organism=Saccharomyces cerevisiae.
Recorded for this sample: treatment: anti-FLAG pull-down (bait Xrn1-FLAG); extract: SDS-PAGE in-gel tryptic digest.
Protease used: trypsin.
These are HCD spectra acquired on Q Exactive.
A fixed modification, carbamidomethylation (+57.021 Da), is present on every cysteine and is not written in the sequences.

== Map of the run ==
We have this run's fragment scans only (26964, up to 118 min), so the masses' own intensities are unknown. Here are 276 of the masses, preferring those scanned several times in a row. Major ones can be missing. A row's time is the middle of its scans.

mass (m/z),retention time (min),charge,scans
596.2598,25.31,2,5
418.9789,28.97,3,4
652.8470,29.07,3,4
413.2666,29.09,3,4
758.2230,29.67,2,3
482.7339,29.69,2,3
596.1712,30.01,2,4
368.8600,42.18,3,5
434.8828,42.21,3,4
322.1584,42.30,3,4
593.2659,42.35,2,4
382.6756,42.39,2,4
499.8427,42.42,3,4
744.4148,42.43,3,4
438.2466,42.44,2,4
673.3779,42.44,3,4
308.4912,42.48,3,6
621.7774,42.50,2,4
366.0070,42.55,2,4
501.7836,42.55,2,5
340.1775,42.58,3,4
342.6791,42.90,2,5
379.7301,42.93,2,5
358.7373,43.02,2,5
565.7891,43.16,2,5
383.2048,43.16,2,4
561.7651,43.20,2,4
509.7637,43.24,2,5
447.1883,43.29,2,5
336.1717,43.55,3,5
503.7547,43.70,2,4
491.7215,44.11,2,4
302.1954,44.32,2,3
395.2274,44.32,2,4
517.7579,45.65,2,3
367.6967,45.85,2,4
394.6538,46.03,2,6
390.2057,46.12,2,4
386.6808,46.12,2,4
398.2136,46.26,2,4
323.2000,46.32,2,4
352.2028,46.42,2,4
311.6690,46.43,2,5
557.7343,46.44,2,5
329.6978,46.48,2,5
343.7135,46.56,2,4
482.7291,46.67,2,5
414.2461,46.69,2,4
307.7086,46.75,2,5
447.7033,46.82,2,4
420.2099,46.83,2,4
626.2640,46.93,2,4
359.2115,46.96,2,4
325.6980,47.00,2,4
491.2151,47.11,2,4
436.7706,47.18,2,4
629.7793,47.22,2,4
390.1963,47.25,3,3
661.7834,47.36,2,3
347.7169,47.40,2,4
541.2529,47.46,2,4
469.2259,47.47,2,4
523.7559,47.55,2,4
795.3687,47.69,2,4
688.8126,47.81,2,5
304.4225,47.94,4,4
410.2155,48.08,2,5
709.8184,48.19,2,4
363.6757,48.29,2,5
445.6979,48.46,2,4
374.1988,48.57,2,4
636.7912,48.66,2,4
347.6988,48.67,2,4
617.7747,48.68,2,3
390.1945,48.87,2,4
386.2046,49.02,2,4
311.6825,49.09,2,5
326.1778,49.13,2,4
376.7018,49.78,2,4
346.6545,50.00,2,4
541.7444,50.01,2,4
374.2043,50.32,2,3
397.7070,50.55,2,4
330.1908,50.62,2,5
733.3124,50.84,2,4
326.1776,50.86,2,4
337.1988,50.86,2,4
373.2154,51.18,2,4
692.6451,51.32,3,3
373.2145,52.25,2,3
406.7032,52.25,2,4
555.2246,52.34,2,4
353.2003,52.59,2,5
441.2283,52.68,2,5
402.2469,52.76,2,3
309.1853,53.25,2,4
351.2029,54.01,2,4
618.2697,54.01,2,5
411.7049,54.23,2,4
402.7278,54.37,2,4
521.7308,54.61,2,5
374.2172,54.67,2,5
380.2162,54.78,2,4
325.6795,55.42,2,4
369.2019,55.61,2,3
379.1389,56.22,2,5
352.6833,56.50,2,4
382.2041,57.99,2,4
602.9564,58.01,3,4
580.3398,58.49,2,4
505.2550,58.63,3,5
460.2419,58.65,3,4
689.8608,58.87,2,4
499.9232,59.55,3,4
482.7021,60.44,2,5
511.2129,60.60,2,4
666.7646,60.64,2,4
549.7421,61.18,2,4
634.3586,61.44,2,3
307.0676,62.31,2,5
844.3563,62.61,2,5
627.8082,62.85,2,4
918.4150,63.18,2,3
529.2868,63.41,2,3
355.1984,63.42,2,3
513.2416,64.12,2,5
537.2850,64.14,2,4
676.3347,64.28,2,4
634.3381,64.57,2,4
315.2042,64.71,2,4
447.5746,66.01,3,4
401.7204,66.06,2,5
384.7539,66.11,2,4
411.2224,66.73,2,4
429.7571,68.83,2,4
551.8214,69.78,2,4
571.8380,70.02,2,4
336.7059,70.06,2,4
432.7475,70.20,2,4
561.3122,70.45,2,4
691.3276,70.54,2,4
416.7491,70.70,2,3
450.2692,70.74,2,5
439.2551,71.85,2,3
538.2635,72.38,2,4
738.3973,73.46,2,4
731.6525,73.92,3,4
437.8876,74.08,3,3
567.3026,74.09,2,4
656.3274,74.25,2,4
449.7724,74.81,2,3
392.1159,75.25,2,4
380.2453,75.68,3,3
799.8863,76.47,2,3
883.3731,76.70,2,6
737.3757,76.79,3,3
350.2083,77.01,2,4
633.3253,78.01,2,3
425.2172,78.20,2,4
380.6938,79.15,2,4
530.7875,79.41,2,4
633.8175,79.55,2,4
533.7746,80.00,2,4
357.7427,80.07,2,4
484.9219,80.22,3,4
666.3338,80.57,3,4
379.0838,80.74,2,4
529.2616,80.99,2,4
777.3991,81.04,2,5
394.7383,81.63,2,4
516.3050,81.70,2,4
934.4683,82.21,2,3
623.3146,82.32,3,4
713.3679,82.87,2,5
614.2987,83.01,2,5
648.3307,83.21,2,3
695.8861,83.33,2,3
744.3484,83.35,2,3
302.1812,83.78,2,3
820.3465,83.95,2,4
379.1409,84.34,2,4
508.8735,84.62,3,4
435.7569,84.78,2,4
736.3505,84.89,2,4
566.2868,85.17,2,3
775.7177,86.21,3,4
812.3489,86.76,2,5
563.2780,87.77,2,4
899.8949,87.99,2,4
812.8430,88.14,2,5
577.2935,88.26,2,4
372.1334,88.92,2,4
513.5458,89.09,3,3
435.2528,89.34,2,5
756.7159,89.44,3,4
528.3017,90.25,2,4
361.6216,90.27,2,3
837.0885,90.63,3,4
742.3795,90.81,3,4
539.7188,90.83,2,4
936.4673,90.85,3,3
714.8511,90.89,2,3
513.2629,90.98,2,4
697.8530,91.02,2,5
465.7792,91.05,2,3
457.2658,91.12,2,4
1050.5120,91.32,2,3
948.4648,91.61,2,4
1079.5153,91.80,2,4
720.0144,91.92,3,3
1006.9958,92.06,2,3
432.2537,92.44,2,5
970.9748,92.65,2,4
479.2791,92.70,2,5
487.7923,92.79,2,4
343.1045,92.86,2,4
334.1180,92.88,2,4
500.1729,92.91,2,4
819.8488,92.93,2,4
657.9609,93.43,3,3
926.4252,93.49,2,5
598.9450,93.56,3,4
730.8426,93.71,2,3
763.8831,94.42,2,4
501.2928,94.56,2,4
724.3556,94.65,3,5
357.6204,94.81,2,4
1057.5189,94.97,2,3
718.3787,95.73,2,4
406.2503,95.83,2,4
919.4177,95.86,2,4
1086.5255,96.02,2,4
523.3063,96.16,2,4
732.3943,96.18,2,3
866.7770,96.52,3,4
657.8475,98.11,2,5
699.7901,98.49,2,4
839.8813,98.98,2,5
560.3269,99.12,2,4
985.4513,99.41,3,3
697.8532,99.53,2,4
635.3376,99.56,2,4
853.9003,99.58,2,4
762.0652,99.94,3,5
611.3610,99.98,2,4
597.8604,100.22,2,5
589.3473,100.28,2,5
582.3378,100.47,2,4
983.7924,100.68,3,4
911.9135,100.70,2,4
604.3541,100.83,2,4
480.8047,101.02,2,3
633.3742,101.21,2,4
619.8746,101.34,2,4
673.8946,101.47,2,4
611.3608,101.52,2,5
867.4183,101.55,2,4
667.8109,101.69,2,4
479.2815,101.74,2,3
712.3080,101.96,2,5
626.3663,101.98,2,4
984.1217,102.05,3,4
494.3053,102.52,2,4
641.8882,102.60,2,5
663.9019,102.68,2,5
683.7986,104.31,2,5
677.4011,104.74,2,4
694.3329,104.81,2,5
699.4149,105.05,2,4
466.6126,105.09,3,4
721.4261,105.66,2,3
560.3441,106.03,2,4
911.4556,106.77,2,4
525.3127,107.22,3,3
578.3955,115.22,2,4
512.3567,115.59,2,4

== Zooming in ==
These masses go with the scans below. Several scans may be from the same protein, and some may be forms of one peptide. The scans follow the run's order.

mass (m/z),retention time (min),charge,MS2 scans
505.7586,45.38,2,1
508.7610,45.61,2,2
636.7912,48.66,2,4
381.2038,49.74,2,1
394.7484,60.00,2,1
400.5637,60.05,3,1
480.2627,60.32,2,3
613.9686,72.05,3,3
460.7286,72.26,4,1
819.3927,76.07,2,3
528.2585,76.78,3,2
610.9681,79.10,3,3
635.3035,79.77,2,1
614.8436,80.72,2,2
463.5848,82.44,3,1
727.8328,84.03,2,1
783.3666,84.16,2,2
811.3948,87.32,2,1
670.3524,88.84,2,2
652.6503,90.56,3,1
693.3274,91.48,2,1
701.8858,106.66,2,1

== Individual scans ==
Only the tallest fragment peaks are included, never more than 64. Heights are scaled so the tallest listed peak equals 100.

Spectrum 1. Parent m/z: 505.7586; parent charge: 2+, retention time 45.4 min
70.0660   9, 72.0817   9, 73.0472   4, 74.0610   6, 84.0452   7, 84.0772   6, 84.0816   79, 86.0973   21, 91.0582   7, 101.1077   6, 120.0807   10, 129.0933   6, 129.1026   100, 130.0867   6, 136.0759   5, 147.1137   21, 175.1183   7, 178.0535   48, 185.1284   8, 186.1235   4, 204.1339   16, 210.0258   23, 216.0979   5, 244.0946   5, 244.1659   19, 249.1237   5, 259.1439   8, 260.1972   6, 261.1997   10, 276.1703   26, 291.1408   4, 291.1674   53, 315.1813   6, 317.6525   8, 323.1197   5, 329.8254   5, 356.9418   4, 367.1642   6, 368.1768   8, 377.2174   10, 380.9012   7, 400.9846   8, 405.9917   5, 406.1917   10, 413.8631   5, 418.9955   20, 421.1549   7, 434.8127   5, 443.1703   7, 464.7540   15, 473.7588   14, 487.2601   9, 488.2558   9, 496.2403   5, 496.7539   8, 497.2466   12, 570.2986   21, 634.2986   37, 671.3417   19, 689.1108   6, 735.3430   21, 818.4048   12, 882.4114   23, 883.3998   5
Identified fragments: 70.07 immonium P, 74.06 immonium T, 84.05 immonium Q-NH3, 84.08 immonium K-NH3, 101.11 a1, 120.08 immonium F, 175.12 y1, 259.14 b2-NH3, 276.17 b2, 317.65 y5 2+, 368.18 y6 2+, 377.22 b3, 473.76 precursor-CH4SO 2+, 496.75 precursor-H2O 2+, 497.25 precursor-NH3 2+, 570.30 y5-CH4SO, 634.30 y5, 671.34 y6-CH4SO, 735.34 y6, 882.41 y7
Best candidate: KFTPSM(+15.99)QR 0.98
From: C-1-tetrahydrofolate synthase, mitochondrial (MIS1, P09440) (or a close relative)

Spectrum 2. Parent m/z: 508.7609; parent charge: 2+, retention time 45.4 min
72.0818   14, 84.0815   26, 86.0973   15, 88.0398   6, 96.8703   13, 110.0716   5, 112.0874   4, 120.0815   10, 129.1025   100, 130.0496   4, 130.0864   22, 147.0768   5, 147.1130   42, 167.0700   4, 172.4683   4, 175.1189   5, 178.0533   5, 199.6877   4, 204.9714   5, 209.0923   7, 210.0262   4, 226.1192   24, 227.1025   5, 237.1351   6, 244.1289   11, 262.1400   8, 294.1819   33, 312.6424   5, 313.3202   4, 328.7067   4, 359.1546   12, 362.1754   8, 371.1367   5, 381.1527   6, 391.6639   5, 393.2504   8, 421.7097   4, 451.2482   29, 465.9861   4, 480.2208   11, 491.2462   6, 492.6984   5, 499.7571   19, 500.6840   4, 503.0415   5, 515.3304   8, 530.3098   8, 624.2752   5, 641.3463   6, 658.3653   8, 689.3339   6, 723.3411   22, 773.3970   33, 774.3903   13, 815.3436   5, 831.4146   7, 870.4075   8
Identified fragments: 72.08 immonium V, 84.08 immonium K-NH3, 88.04 a1, 110.07 immonium H, 120.08 immonium F, 129.10 y1-H2O, 130.09 y1-NH3, 147.11 y1, 226.12 b2-H2O, 227.10 b2-NH3, 237.14 internal HV, 244.13 b2, 294.18 y2, 312.64 b5 2+, 359.15 b3, 362.18 b6 2+, 381.15 internal DQH, 393.25 y3, 451.25 y7 2+, 480.22 internal DQHV, 499.76 precursor-H2O 2+, 530.31 y4, 624.28 b5, 641.35 y5-NH3, 658.37 y5, 723.34 b6, 773.40 y6, 870.41 b7
Best candidate: DKDQHVFK 0.99
From: RNA polymerase-associated protein LEO1 (LEO1, P38439)

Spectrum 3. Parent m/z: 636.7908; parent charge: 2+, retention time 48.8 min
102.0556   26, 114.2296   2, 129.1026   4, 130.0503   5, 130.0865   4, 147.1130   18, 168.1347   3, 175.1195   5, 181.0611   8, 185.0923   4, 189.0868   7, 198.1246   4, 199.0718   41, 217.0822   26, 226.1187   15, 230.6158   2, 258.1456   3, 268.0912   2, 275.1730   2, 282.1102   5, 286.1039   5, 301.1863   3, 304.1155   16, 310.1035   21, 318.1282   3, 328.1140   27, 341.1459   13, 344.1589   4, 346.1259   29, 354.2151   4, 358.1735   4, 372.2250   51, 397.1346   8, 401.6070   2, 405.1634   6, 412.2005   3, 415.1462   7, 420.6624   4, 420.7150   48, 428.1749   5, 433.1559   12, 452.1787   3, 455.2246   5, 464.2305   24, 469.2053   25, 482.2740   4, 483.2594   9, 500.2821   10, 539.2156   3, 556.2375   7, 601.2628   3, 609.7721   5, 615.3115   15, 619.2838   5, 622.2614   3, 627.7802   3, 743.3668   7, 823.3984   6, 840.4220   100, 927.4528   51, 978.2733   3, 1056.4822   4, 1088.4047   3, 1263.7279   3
Identified fragments: 102.06 a1, 129.10 y1-H2O, 130.05 b1, 130.09 y1-NH3, 147.11 y1, 185.09 internal SP, 189.09 a2, 198.12 internal PQ-CO, 199.07 b2-H2O, 217.08 b2, 226.12 internal PQ, 258.15 y2-NH3, 275.17 y2, 286.10 internal SES-H2O, 304.12 internal SES, 318.13 a3, 328.11 b3-H2O, 341.15 internal PQD, 346.13 b3, 354.22 y3-H2O, 372.23 y3, 405.16 a4, 412.20 y7-NH3 2+, 415.15 b4-H2O, 420.72 y7 2+, 428.17 internal SPQD, 433.16 b4, 455.22 y8-H2O 2+, 464.23 y8 2+, 469.21 internal PQDQ, 482.27 y4-H2O, 483.26 y4-NH3, 500.28 y4, 615.31 y5, 627.78 precursor-H2O 2+, 743.37 y6, 823.40 y7-NH3, 840.42 y7, 927.45 y8
Best candidate: (+42.01)-SSESPQDQPQK 0.99
From: RNA polymerase-associated protein LEO1 (LEO1, P38439)

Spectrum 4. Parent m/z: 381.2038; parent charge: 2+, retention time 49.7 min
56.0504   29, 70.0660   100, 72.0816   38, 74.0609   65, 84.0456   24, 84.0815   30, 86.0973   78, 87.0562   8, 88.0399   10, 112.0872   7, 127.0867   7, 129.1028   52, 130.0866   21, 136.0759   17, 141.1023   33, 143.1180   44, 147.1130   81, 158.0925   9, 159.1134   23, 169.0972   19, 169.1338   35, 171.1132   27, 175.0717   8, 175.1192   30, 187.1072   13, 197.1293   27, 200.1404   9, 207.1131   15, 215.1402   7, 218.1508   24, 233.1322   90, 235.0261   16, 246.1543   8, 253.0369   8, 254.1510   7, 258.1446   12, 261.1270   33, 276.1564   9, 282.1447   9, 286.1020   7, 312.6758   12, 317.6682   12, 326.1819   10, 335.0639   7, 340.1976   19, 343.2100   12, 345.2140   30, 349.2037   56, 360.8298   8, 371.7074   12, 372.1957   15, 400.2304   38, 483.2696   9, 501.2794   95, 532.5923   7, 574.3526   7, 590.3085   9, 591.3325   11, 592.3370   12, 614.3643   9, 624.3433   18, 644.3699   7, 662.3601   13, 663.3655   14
Identified fragments: 70.07 immonium P, 74.06 immonium T, 86.10 immonium L/I, 112.09 immonium R-NH3, 158.09 y1-NH3, 175.12 y1, 197.13 b2-CH4SO, 233.13 a2, 246.15 y2, 261.13 b2, 326.18 y3-NH3, 343.21 y3, 349.20 precursor-CH4SO 2+, 372.20 precursor-H2O 2+, 400.23 y4, 483.27 y5-H2O, 501.28 y5, 614.36 y6
Best candidate: M(+15.99)LTGPAR 0.99
From: Protein SNQ2 (SNQ2, P32568)

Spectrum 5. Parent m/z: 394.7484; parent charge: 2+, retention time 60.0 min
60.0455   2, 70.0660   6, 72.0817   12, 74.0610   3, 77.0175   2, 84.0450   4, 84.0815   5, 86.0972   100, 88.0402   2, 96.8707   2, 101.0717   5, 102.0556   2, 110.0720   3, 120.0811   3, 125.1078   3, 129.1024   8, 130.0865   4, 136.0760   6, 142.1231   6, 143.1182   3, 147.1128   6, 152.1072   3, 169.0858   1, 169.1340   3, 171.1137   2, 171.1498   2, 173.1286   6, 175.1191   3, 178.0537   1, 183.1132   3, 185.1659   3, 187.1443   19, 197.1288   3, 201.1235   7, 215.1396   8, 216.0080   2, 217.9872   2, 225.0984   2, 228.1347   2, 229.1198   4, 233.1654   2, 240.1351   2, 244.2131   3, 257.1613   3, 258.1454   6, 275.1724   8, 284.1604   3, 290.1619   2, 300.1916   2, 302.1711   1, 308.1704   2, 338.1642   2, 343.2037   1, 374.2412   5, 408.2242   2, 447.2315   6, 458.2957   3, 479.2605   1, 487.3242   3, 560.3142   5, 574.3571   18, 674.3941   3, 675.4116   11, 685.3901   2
Identified fragments: 60.05 immonium S, 72.08 immonium V, 74.06 immonium T, 84.05 immonium Q-NH3, 84.08 immonium K-NH3, 86.10 immonium L/I, 101.07 immonium Q, 129.10 y1-H2O, 130.09 y1-NH3, 147.11 y1, 173.13 internal SI-CO, 183.11 internal SI-H2O, 187.14 a2, 197.13 b2-H2O, 201.12 internal SI, 215.14 b2, 228.13 internal VQ, 257.16 y2-H2O, 258.15 y2-NH3, 275.17 y2, 284.16 b3-H2O, 300.19 internal SIV, 302.17 b3, 374.24 y3, 487.32 y4, 574.36 y5, 675.41 y6
Best candidate: LTSIVQK 0.70 / LTSLVQK 0.30
From: C-1-tetrahydrofolate synthase, mitochondrial (MIS1, P09440) (or a close relative)

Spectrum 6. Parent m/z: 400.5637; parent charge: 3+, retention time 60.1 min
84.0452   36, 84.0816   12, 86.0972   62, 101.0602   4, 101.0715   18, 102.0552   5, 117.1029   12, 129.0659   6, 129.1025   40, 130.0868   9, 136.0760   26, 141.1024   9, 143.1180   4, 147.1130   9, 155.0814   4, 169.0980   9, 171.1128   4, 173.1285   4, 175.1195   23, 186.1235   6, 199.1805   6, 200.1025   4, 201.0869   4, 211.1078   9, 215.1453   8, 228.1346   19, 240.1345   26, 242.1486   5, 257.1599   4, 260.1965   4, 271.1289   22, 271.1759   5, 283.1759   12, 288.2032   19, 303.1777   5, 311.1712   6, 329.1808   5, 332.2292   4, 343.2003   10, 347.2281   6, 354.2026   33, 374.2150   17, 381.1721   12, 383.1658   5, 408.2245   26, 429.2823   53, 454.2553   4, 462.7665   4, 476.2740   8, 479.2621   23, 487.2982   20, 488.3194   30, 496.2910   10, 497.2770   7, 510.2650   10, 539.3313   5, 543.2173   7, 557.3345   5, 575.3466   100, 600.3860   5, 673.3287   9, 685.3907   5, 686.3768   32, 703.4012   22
Identified fragments: 84.05 immonium E-H2O, 84.08 immonium K-NH3, 86.10 immonium L/I, 101.07 immonium Q, 102.06 a1, 169.10 b3-H2O 2+, 175.12 y1, 200.10 internal AQ, 240.13 b2-H2O, 271.18 y2-NH3, 288.20 y2, 343.20 y6-H2O 2+, 408.22 b4-H2O, 462.77 y9-H2O 2+, 479.26 b5-H2O, 488.32 y4, 497.28 b5, 557.33 y5-H2O, 575.35 y5, 685.39 y6-H2O, 686.38 y6-NH3, 703.40 y6
Best candidate: EKPAAQSSLLR 0.98
From: Dolichyl-phosphate-mannose--protein mannosyltransferase 2 (PMT2, P31382)
Probable second peptide in the scan: IQGPNYVPGKK [z=3] - 147.11 y1, 242.15 b2, 332.23 y3, 429.28 y4, 510.27 b5, 673.33 b6

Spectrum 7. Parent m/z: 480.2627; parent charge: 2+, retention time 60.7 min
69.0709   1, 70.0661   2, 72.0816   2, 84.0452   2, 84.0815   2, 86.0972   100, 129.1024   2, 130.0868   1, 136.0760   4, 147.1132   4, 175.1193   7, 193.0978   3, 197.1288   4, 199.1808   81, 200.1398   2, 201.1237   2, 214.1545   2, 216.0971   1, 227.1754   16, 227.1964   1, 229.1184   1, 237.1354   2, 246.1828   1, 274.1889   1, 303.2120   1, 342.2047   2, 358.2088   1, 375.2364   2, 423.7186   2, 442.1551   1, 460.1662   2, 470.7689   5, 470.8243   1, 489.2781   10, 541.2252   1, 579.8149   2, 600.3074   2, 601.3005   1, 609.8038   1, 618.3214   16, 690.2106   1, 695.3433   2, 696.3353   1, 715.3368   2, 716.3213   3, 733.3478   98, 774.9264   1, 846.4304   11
Identified fragments: 72.08 immonium V, 84.05 immonium E-H2O, 86.10 immonium L/I, 175.12 y1, 199.18 a2, 201.12 internal TV, 216.10 internal NT, 227.18 b2, 229.12 internal ID, 274.19 y2, 342.20 b3, 358.21 y3-NH3, 375.24 y3, 423.72 y7 2+, 460.17 internal DENT, 489.28 y4, 600.31 y5-H2O, 601.30 y5-NH3, 618.32 y5, 715.34 y6-H2O, 716.32 y6-NH3, 733.35 y6, 846.43 y7
Best candidate: LIDENTVR 0.99
From: RNA polymerase-associated protein LEO1 (LEO1, P38439)

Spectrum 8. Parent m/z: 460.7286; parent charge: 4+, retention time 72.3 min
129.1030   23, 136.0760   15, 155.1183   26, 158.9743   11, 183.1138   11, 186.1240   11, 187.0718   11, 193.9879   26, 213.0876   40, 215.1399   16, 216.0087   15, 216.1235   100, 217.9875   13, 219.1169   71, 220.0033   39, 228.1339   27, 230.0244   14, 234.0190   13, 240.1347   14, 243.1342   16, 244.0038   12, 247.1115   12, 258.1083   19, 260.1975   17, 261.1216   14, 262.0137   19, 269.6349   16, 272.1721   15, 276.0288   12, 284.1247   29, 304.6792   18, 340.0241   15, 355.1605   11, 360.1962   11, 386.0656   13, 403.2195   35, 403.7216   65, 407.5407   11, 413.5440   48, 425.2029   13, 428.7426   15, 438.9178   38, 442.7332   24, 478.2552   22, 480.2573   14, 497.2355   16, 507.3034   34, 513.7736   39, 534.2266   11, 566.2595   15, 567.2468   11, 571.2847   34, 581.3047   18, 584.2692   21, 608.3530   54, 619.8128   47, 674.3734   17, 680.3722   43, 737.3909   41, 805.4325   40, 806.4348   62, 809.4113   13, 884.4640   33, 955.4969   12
Identified fragments: 129.10 y1-H2O, 240.13 b2-H2O, 258.11 internal DAA, 284.12 internal PDA, 304.68 y5 2+, 355.16 internal PDAA, 360.20 y6-H2O 2+, 413.54 y11 3+, 442.73 y7 2+, 478.26 y8 2+, 497.24 b4-H2O, 507.30 y4, 513.77 y9 2+, 571.28 y10 2+, 584.27 b5-H2O, 608.35 y5, 619.81 y11 2+, 737.39 y6, 884.46 y7, 955.50 y8
Best candidate: EKQESPDAAFETGFRK 0.99
From: RNA polymerase-associated protein LEO1 (LEO1, P38439)

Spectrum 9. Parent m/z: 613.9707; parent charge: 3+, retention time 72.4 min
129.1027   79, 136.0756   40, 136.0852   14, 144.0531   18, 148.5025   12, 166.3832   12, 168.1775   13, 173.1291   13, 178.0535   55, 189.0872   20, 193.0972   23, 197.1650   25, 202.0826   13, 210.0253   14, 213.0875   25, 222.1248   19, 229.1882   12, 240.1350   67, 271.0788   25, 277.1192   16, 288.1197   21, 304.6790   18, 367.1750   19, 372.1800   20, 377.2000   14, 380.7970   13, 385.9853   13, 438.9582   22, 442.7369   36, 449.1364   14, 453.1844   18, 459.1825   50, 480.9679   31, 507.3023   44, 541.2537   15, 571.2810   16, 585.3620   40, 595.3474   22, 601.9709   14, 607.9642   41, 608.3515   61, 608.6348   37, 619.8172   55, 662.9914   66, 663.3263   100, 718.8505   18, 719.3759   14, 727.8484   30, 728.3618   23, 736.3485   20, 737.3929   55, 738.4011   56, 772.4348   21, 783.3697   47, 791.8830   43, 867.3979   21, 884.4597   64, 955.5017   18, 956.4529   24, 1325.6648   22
The same neutral mass as scan 8, in a different charge state and at about the same time. Shared peaks include scan 8's y5, y5 2+, y6, y7, y7 2+, y8, y10 2+ and y11 2+.
Identified fragments: 129.10 y1-H2O, 213.09 internal PD, 240.14 b2-H2O, 277.12 internal FE, 288.12 internal ETG, 304.68 y5 2+, 442.74 y7 2+, 507.30 y4, 571.28 y10 2+, 607.96 precursor-H2O 3+, 608.35 y5, 619.82 y11 2+, 663.33 y12 2+, 718.85 y13-H2O 2+, 719.38 y6-H2O, 727.85 y13 2+, 737.39 y6, 783.37 y14-NH3 2+, 791.88 y14 2+, 884.46 y7, 955.50 y8, 1325.66 y12
Best candidate: EKQESPDAAFETGFRK 0.99
From: RNA polymerase-associated protein LEO1 (LEO1, P38439)

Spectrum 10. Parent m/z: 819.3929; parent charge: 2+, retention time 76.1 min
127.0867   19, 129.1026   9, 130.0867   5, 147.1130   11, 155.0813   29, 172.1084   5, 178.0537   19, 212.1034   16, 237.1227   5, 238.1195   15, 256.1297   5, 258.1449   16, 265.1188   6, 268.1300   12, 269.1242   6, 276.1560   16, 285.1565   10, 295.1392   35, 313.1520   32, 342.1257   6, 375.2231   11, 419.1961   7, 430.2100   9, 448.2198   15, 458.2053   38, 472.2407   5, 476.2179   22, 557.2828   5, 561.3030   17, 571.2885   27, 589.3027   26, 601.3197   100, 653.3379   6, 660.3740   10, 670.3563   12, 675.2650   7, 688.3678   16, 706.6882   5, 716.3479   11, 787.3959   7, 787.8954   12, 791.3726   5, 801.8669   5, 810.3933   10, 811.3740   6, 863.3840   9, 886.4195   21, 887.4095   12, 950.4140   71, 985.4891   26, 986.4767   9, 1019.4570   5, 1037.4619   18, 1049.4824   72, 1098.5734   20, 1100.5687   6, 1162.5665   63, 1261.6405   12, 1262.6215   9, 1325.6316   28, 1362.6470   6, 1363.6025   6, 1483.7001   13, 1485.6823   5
Identified fragments: 127.09 a2, 129.10 y1-H2O, 130.09 y1-NH3, 147.11 y1, 155.08 b2, 212.10 b3, 237.12 internal TY-CO, 238.12 internal PGT-H2O, 256.13 internal PGT, 258.14 y2-H2O, 265.12 internal TY, 276.16 y2, 285.16 a4, 295.14 b4-H2O, 313.15 b4, 375.22 y3, 419.20 internal PGTY, 448.22 a5, 458.21 b5-H2O, 476.22 b5, 561.30 a6, 571.29 b6-H2O, 589.30 b6, 601.32 y5, 660.37 a7, 670.36 b7-H2O, 688.37 b7, 716.35 y6, 787.40 precursor-CH4SO 2+, 787.90 precursor-CH4SO 2+ 13C, 810.39 precursor-H2O 2+, 863.38 y7, 886.42 y8-CH4SO, 950.41 y8, 985.49 y9-CH4SO, 1019.46 b10-H2O, 1037.46 b10, 1049.48 y9, 1098.57 y10-CH4SO, 1162.57 y10, 1261.64 y11-CH4SO, 1325.63 y11, 1483.70 y13
Best candidate: GPGTYIVSM(+15.99)DPEVEK 0.99
From: RNA polymerase-associated protein LEO1 (LEO1, P38439)

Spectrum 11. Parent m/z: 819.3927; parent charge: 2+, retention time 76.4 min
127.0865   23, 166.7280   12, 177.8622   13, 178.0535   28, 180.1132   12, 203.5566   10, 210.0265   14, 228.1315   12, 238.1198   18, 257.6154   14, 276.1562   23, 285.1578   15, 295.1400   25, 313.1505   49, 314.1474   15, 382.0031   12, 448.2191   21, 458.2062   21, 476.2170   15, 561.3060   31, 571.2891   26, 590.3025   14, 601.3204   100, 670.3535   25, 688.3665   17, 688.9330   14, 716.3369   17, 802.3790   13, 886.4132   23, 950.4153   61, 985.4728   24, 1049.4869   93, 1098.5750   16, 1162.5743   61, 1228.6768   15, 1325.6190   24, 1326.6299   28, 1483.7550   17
Same precursor as scan 10 and at about the same time. Shared peaks include that scan's b7, y2, y5, y6, y8, y9, y10 and y11.
Identified fragments: 127.09 a2, 276.16 y2, 285.16 a4, 295.14 b4-H2O, 313.15 b4, 448.22 a5, 458.21 b5-H2O, 476.22 b5, 571.29 b6-H2O, 601.32 y5, 670.35 b7-H2O, 688.37 b7, 716.34 y6, 886.41 y8-CH4SO, 950.42 y8, 1049.49 y9, 1098.58 y10-CH4SO, 1162.57 y10, 1325.62 y11, 1326.63 y11 13C
Best candidate: GPGTYIVSM(+15.99)DPEVEK 0.99
From: RNA polymerase-associated protein LEO1 (LEO1, P38439)

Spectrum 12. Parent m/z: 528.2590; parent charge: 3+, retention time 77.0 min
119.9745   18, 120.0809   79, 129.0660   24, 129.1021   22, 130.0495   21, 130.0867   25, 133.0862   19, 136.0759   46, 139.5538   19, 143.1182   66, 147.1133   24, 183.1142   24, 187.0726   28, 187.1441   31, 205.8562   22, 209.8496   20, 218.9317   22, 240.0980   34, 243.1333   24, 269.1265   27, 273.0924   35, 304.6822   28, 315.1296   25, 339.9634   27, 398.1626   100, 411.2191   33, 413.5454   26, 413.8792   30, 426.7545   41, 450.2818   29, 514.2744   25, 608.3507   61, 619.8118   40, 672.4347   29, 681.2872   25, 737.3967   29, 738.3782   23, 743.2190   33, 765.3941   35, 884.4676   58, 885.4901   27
Relative to scan 8, this peptide measures about 257.13 Da lighter. Shared peaks include scan 8's y5, y5 2+, y6, y7, y11 2+ and y11 3+.
Identified fragments: 120.08 immonium F, 129.10 y1-H2O, 130.09 y1-NH3, 147.11 y1, 240.10 b2-H2O, 304.68 y5 2+, 413.55 y11 3+, 413.88 y11 3+ 13C, 450.28 y3, 608.35 y5, 619.81 y11 2+, 681.29 b7-H2O, 737.40 y6, 884.47 y7
Best candidate: QESPDAAFETGFRK 0.90
From: RNA polymerase-associated protein LEO1 (LEO1, P38439)

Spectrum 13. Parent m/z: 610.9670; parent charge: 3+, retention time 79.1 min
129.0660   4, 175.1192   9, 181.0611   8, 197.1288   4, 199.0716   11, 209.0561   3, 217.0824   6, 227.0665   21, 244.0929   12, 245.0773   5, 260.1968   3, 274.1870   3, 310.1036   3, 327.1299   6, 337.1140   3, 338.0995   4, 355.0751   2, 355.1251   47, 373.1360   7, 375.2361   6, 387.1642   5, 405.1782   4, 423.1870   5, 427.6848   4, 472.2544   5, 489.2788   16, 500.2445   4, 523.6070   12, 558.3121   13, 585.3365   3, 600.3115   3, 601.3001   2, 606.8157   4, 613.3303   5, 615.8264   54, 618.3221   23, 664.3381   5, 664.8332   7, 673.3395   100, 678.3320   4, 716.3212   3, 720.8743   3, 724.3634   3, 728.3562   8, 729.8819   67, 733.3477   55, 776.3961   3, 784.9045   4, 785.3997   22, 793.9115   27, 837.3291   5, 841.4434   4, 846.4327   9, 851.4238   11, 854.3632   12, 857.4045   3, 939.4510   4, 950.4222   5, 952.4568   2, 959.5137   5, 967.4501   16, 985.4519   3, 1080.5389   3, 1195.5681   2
Relative to scan 7, the neutral mass is about 871.37 Da heavier. The peaks in common include that scan's y1, y2, y3, y4, y5, y6 and y7.
Identified fragments: 175.12 y1, 217.08 a2, 227.07 b2-H2O, 244.09 internal DQ, 245.08 b2, 274.19 y2, 355.13 b3-H2O, 373.14 b3, 375.24 y3, 387.16 internal DDR, 427.68 b7-H2O 2+, 472.25 y4-NH3, 489.28 y4, 500.24 internal LDDR, 558.31 y9 2+, 600.31 y5-H2O, 601.30 y5-NH3, 606.82 y10-H2O 2+, 615.83 y10 2+, 618.32 y5, 664.34 y11-H2O 2+, 664.83 y11-NH3 2+, 673.34 y11 2+, 716.32 y6-NH3, 720.87 y12-H2O 2+, 729.88 y12 2+, 733.35 y6, 784.90 y13-H2O 2+, 785.40 y13-NH3 2+, 793.91 y13 2+, 846.43 y7, 851.42 y14 2+, 854.36 b7-H2O, 959.51 y8, 967.45 b8-H2O, 985.45 b8, 1080.54 b9-H2O, 1195.57 b10-H2O
Best candidate: EDQLDDRLIDENTVR 0.99
From: RNA polymerase-associated protein LEO1 (LEO1, P38439)

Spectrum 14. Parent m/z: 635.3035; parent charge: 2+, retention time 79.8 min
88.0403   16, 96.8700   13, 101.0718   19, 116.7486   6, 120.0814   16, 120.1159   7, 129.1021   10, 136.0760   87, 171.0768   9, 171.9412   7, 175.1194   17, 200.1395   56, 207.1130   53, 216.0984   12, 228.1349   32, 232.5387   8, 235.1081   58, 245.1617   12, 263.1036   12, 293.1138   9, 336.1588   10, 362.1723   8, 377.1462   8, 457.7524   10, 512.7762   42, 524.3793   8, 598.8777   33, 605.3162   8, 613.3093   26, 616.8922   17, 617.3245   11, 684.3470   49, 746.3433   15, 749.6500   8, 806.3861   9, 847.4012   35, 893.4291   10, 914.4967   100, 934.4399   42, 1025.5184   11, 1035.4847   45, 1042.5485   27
Identified fragments: 101.07 immonium Q, 120.08 immonium F, 136.08 immonium Y, 175.12 y1, 207.11 a2, 235.11 b2, 336.16 b3, 613.31 y4, 684.35 y5, 847.40 y6, 934.44 y7, 1035.48 y8
Best candidate: YATSYAYQFR 0.99
From: Protein SNQ2 (SNQ2, P32568)

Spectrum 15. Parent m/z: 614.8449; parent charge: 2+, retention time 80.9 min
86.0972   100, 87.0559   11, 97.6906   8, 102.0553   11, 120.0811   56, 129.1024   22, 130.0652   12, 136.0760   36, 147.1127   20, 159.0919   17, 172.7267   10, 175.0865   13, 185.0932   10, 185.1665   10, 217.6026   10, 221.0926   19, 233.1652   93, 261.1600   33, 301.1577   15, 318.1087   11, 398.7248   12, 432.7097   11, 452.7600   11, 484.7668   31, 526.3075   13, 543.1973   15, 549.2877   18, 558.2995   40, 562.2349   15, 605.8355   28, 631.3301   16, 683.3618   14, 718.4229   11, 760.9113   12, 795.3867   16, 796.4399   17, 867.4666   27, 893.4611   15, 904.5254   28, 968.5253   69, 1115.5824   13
Identified fragments: 86.10 immonium L/I, 87.06 immonium N, 120.08 immonium F, 129.10 y1-H2O, 147.11 y1, 233.17 a2, 261.16 b2, 398.72 y6 2+, 484.77 y8 2+, 549.29 y9-H2O 2+, 558.30 y9 2+, 605.84 precursor-H2O 2+, 683.36 y5, 796.44 y6, 867.47 y7, 904.53 y8-CH4SO, 968.53 y8, 1115.58 y9
Best candidate: LFTAIM(+15.99)NFKK 0.99
From: Elongation factor 2 (EFT1, P32324)

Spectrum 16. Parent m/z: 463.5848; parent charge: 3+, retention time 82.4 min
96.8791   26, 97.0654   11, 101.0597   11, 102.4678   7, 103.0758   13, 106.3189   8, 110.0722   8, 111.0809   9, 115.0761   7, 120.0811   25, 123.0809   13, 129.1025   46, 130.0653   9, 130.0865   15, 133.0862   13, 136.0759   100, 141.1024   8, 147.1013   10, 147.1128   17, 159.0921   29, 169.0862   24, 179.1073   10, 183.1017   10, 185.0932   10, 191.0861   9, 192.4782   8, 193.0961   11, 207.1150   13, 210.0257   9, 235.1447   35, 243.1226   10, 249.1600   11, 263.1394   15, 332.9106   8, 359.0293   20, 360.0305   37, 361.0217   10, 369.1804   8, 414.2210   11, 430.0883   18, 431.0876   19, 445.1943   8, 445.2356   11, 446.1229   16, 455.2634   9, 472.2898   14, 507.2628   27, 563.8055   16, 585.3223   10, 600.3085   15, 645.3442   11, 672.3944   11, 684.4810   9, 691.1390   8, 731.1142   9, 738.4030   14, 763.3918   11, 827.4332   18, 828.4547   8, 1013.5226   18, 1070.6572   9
Identified fragments: 110.07 immonium H, 129.10 y1-H2O, 130.09 y1-NH3, 136.08 immonium Y, 147.11 y1, 159.09 immonium W, 235.14 a2, 263.14 b2, 414.22 y7 2+, 445.24 y4-H2O, 507.26 b8 2+, 563.81 y9 2+, 600.31 y5, 645.34 y10 2+, 827.43 y7, 1013.52 b8
Best candidate: VYIWNIHSTQK 0.99
From: Nucleoporin NUP133 (NUP133, P36161)

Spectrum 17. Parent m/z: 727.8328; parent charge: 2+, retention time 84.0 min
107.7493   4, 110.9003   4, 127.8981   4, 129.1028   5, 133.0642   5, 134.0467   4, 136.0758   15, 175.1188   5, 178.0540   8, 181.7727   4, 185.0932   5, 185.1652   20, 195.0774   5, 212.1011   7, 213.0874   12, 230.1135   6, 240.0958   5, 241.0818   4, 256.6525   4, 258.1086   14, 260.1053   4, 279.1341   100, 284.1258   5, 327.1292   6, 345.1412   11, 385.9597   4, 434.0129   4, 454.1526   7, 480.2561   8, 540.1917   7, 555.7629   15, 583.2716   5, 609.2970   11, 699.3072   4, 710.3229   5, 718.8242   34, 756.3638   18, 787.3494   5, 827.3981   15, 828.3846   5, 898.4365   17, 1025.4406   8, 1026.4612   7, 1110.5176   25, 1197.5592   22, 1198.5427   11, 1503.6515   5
Compared with scan 12, this peptide measures about 128.10 Da lighter. Moved by the same mass, divided by the ion's charge: scan 12's y5 to 480.26 (y4 here), y6 to 609.30 (y5 here), y7 to 756.36 (y6 here), y11 2+ to 555.76 (y10 2+ here).
Identified fragments: 175.12 y1, 185.09 internal SP, 213.09 internal PD, 230.11 a2, 240.10 b2-H2O, 241.08 b2-NH3, 258.11 b2, 284.13 internal PDA, 327.13 b3-H2O, 345.14 b3, 480.26 y4, 540.19 b5-NH3, 555.76 y10 2+, 609.30 y5, 718.82 precursor-H2O 2+, 756.36 y6, 827.40 y7, 898.44 y8, 1110.52 y10, 1197.56 y11
Best candidate: QESPDAAFETGFR 0.99
From: RNA polymerase-associated protein LEO1 (LEO1, P38439)

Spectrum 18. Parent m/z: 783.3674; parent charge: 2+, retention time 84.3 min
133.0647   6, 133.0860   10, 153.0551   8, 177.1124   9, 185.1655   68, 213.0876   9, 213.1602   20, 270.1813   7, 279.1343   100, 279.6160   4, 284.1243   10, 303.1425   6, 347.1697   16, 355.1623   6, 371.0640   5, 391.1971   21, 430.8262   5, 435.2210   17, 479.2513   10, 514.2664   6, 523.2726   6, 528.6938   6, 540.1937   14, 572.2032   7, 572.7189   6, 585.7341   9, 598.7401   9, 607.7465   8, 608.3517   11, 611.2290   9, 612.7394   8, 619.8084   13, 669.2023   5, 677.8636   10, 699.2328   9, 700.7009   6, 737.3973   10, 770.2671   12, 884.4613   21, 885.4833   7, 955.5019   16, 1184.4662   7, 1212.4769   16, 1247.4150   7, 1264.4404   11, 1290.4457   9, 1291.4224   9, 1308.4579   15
Compared with scan 12, the neutral mass is about 17.03 Da lighter. The peaks in common include that scan's y5, y6, y7 and y11 2+.
Identified fragments: 213.09 a2, 540.19 b5, 608.35 y5, 611.23 b6, 619.81 y11 2+, 737.40 y6, 884.46 y7, 955.50 y8
Best candidate: (-17.03)-QESPDAAFETGFRK 0.90
From: RNA polymerase-associated protein LEO1 (LEO1, P38439)

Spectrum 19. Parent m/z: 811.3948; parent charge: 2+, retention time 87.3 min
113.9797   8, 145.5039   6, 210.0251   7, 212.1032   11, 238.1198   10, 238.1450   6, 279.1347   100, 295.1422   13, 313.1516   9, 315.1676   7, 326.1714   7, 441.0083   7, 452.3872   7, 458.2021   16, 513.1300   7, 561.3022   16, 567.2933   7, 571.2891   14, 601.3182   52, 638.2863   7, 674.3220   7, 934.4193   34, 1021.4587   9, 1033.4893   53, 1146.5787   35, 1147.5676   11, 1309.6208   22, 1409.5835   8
Against scan 11, this peptide measures about 16.00 Da lighter. Shared peaks include scan 11's b4 and y5. Shifted by that mass: that scan's y8 to 934.42, y9 to 1033.49, y10 to 1146.58, y11 to 1309.62.
Identified fragments: 212.10 b3, 295.14 b4-H2O, 313.15 b4, 326.17 internal PEV, 458.20 b5-H2O, 571.29 b6-H2O, 601.32 y5, 934.42 y8, 1021.46 b10, 1033.49 y9, 1146.58 y10, 1309.62 y11
Best candidate: GPGTYIVSMDPEVEK 0.90
From: RNA polymerase-associated protein LEO1 (LEO1, P38439)

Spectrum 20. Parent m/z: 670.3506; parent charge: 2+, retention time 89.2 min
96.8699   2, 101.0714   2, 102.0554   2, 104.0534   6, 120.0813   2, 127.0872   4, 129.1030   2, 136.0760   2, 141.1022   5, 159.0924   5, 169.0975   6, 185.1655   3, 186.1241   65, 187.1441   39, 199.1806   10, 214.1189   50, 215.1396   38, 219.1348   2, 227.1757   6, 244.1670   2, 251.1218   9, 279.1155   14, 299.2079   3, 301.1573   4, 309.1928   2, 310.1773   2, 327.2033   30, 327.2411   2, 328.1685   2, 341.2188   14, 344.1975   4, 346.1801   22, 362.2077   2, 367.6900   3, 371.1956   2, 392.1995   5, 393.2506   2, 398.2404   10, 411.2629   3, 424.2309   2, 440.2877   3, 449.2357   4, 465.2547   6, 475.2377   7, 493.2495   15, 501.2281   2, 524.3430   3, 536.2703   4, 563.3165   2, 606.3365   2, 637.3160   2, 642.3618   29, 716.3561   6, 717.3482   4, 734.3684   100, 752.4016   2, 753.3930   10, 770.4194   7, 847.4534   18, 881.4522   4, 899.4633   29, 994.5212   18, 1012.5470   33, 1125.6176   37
Identified fragments: 104.05 immonium M, 120.08 immonium F, 129.10 y1-H2O, 187.14 a2, 215.14 b2, 328.17 b3-H2O, 346.18 b3, 367.69 y7 2+, 392.20 internal LMF, 424.23 y8 2+, 449.24 y4, 465.25 a4, 475.24 b4-H2O, 493.25 b4, 501.23 internal PTSTN, 536.27 y5, 606.34 b5, 637.32 y6, 716.36 y7-H2O, 717.35 y7-NH3, 734.37 y7, 847.45 y8, 994.52 y9
Best candidate: TLMFIPTSTNSK 0.99
From: RNA polymerase-associated protein LEO1 (LEO1, P38439)

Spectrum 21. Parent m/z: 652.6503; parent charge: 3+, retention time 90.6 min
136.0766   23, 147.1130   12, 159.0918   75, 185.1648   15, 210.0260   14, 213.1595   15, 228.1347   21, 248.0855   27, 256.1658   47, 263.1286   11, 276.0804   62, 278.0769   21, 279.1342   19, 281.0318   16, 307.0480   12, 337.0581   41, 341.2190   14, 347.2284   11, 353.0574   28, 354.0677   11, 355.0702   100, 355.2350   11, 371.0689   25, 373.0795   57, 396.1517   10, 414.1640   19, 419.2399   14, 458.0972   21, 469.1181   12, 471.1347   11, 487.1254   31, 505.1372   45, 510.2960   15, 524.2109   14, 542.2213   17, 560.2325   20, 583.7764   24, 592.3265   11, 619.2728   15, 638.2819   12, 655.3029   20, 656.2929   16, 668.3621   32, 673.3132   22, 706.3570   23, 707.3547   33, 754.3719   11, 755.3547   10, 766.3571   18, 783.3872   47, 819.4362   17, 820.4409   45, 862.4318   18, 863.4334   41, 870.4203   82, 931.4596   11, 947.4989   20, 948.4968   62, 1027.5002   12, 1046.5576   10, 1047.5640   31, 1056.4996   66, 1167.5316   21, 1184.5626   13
Identified fragments: 136.08 immonium Y, 147.11 y1, 159.09 immonium W, 341.22 internal QIV, 347.23 y3, 414.16 b4-H2O, 510.30 y4, 542.22 b5-H2O, 560.23 b5, 583.78 y10-H2O 2+, 655.30 b6-H2O, 656.29 b6-NH3, 668.36 y6, 673.31 b6, 754.37 b7-H2O, 755.35 b7-NH3, 766.36 y7-NH3, 783.39 y7, 870.42 y8, 1056.50 y9, 1167.53 y10-NH3, 1184.56 y10
Best candidate: ESNTQIVQWSDGTYSLK 0.99
From: RNA polymerase-associated protein LEO1 (LEO1, P38439)

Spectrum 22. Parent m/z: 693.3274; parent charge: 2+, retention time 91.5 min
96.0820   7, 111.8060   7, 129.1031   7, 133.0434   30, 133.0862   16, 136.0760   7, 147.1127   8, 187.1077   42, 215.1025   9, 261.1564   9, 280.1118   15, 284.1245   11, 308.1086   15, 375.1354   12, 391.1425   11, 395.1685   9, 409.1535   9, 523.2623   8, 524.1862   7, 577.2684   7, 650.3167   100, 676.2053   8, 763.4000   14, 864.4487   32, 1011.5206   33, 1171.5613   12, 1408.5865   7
Identified fragments: 129.10 y1-H2O, 133.04 immonium C(cam), 136.08 immonium Y, 147.11 y1, 187.11 a2, 215.10 b2, 261.16 y3, 280.11 internal CF-CO, 308.11 internal CF, 375.14 b3, 391.14 internal CFT-H2O, 409.15 internal CFT, 577.27 y10-H2O 2+, 650.32 y6, 763.40 y7, 864.45 y8, 1011.52 y9, 1171.56 y10
Best candidate: DVCFTIPYEGGK 0.99
From: Protein SNQ2 (SNQ2, P32568)

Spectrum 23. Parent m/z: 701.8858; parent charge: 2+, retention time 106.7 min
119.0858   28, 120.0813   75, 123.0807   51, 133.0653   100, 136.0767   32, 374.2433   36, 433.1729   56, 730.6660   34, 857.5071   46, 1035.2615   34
Identified fragments: 120.08 immonium F, 374.24 y3, 433.17 b4, 857.51 y8
Best candidate: (-17.03)-QSSFLSPVSILNK 0.90
From: Protein SNQ2 (SNQ2, P32568)

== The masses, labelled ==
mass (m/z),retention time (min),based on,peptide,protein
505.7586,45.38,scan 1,KFTPSM(+15.99)QR,MIS1 (or a close relative)
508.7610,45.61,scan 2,DKDQHVFK,LEO1
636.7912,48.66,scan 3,(+42.01)-SSESPQDQPQK,LEO1
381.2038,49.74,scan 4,M(+15.99)LTGPAR,SNQ2
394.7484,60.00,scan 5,LTSIVQK (I or L uncertain),MIS1 (or a close relative)
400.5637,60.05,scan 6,EKPAAQSSLLR,PMT2
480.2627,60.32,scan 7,LIDENTVR,LEO1
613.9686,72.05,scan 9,EKQESPDAAFETGFRK,LEO1
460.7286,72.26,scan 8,EKQESPDAAFETGFRK,LEO1
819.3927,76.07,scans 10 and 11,GPGTYIVSM(+15.99)DPEVEK,LEO1
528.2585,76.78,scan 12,QESPDAAFETGFRK,LEO1
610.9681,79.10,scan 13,EDQLDDRLIDENTVR,LEO1
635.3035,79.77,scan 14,YATSYAYQFR,SNQ2
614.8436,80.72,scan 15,LFTAIM(+15.99)NFKK,EFT1
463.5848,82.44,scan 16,VYIWNIHSTQK,NUP133
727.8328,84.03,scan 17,QESPDAAFETGFR,LEO1
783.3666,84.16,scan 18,(-17.03)-QESPDAAFETGFRK,LEO1
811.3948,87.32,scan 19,GPGTYIVSMDPEVEK,LEO1
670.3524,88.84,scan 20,TLMFIPTSTNSK,LEO1
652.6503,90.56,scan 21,ESNTQIVQWSDGTYSLK,LEO1
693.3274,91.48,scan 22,DVCFTIPYEGGK,SNQ2
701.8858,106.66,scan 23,(-17.03)-QSSFLSPVSILNK,SNQ2

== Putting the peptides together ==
- Scans 1 and 5: 2 peptides of C-1-tetrahydrofolate synthase, mitochondrial (MIS1, P09440). These scans cover residues 517-524 and 867-873 of its 975 residues. Each could also come from a close relative.
- Scans 2, 3, 7, 8, 9, 10, 11, 12, 13, 17, 18, 19, 20 and 21: 10 peptides of RNA polymerase-associated protein LEO1 (LEO1, P38439). These scans cover residues 2-12, 204-218, 224-248, 287-298, 317-331 and 354-369 of its 464 residues.
- Scans 4, 14, 22 and 23: 4 peptides of Protein SNQ2 (SNQ2, P32568). These scans cover residues 51-57, 857-868, 1164-1173 and 1480-1492 of its 1501 residues.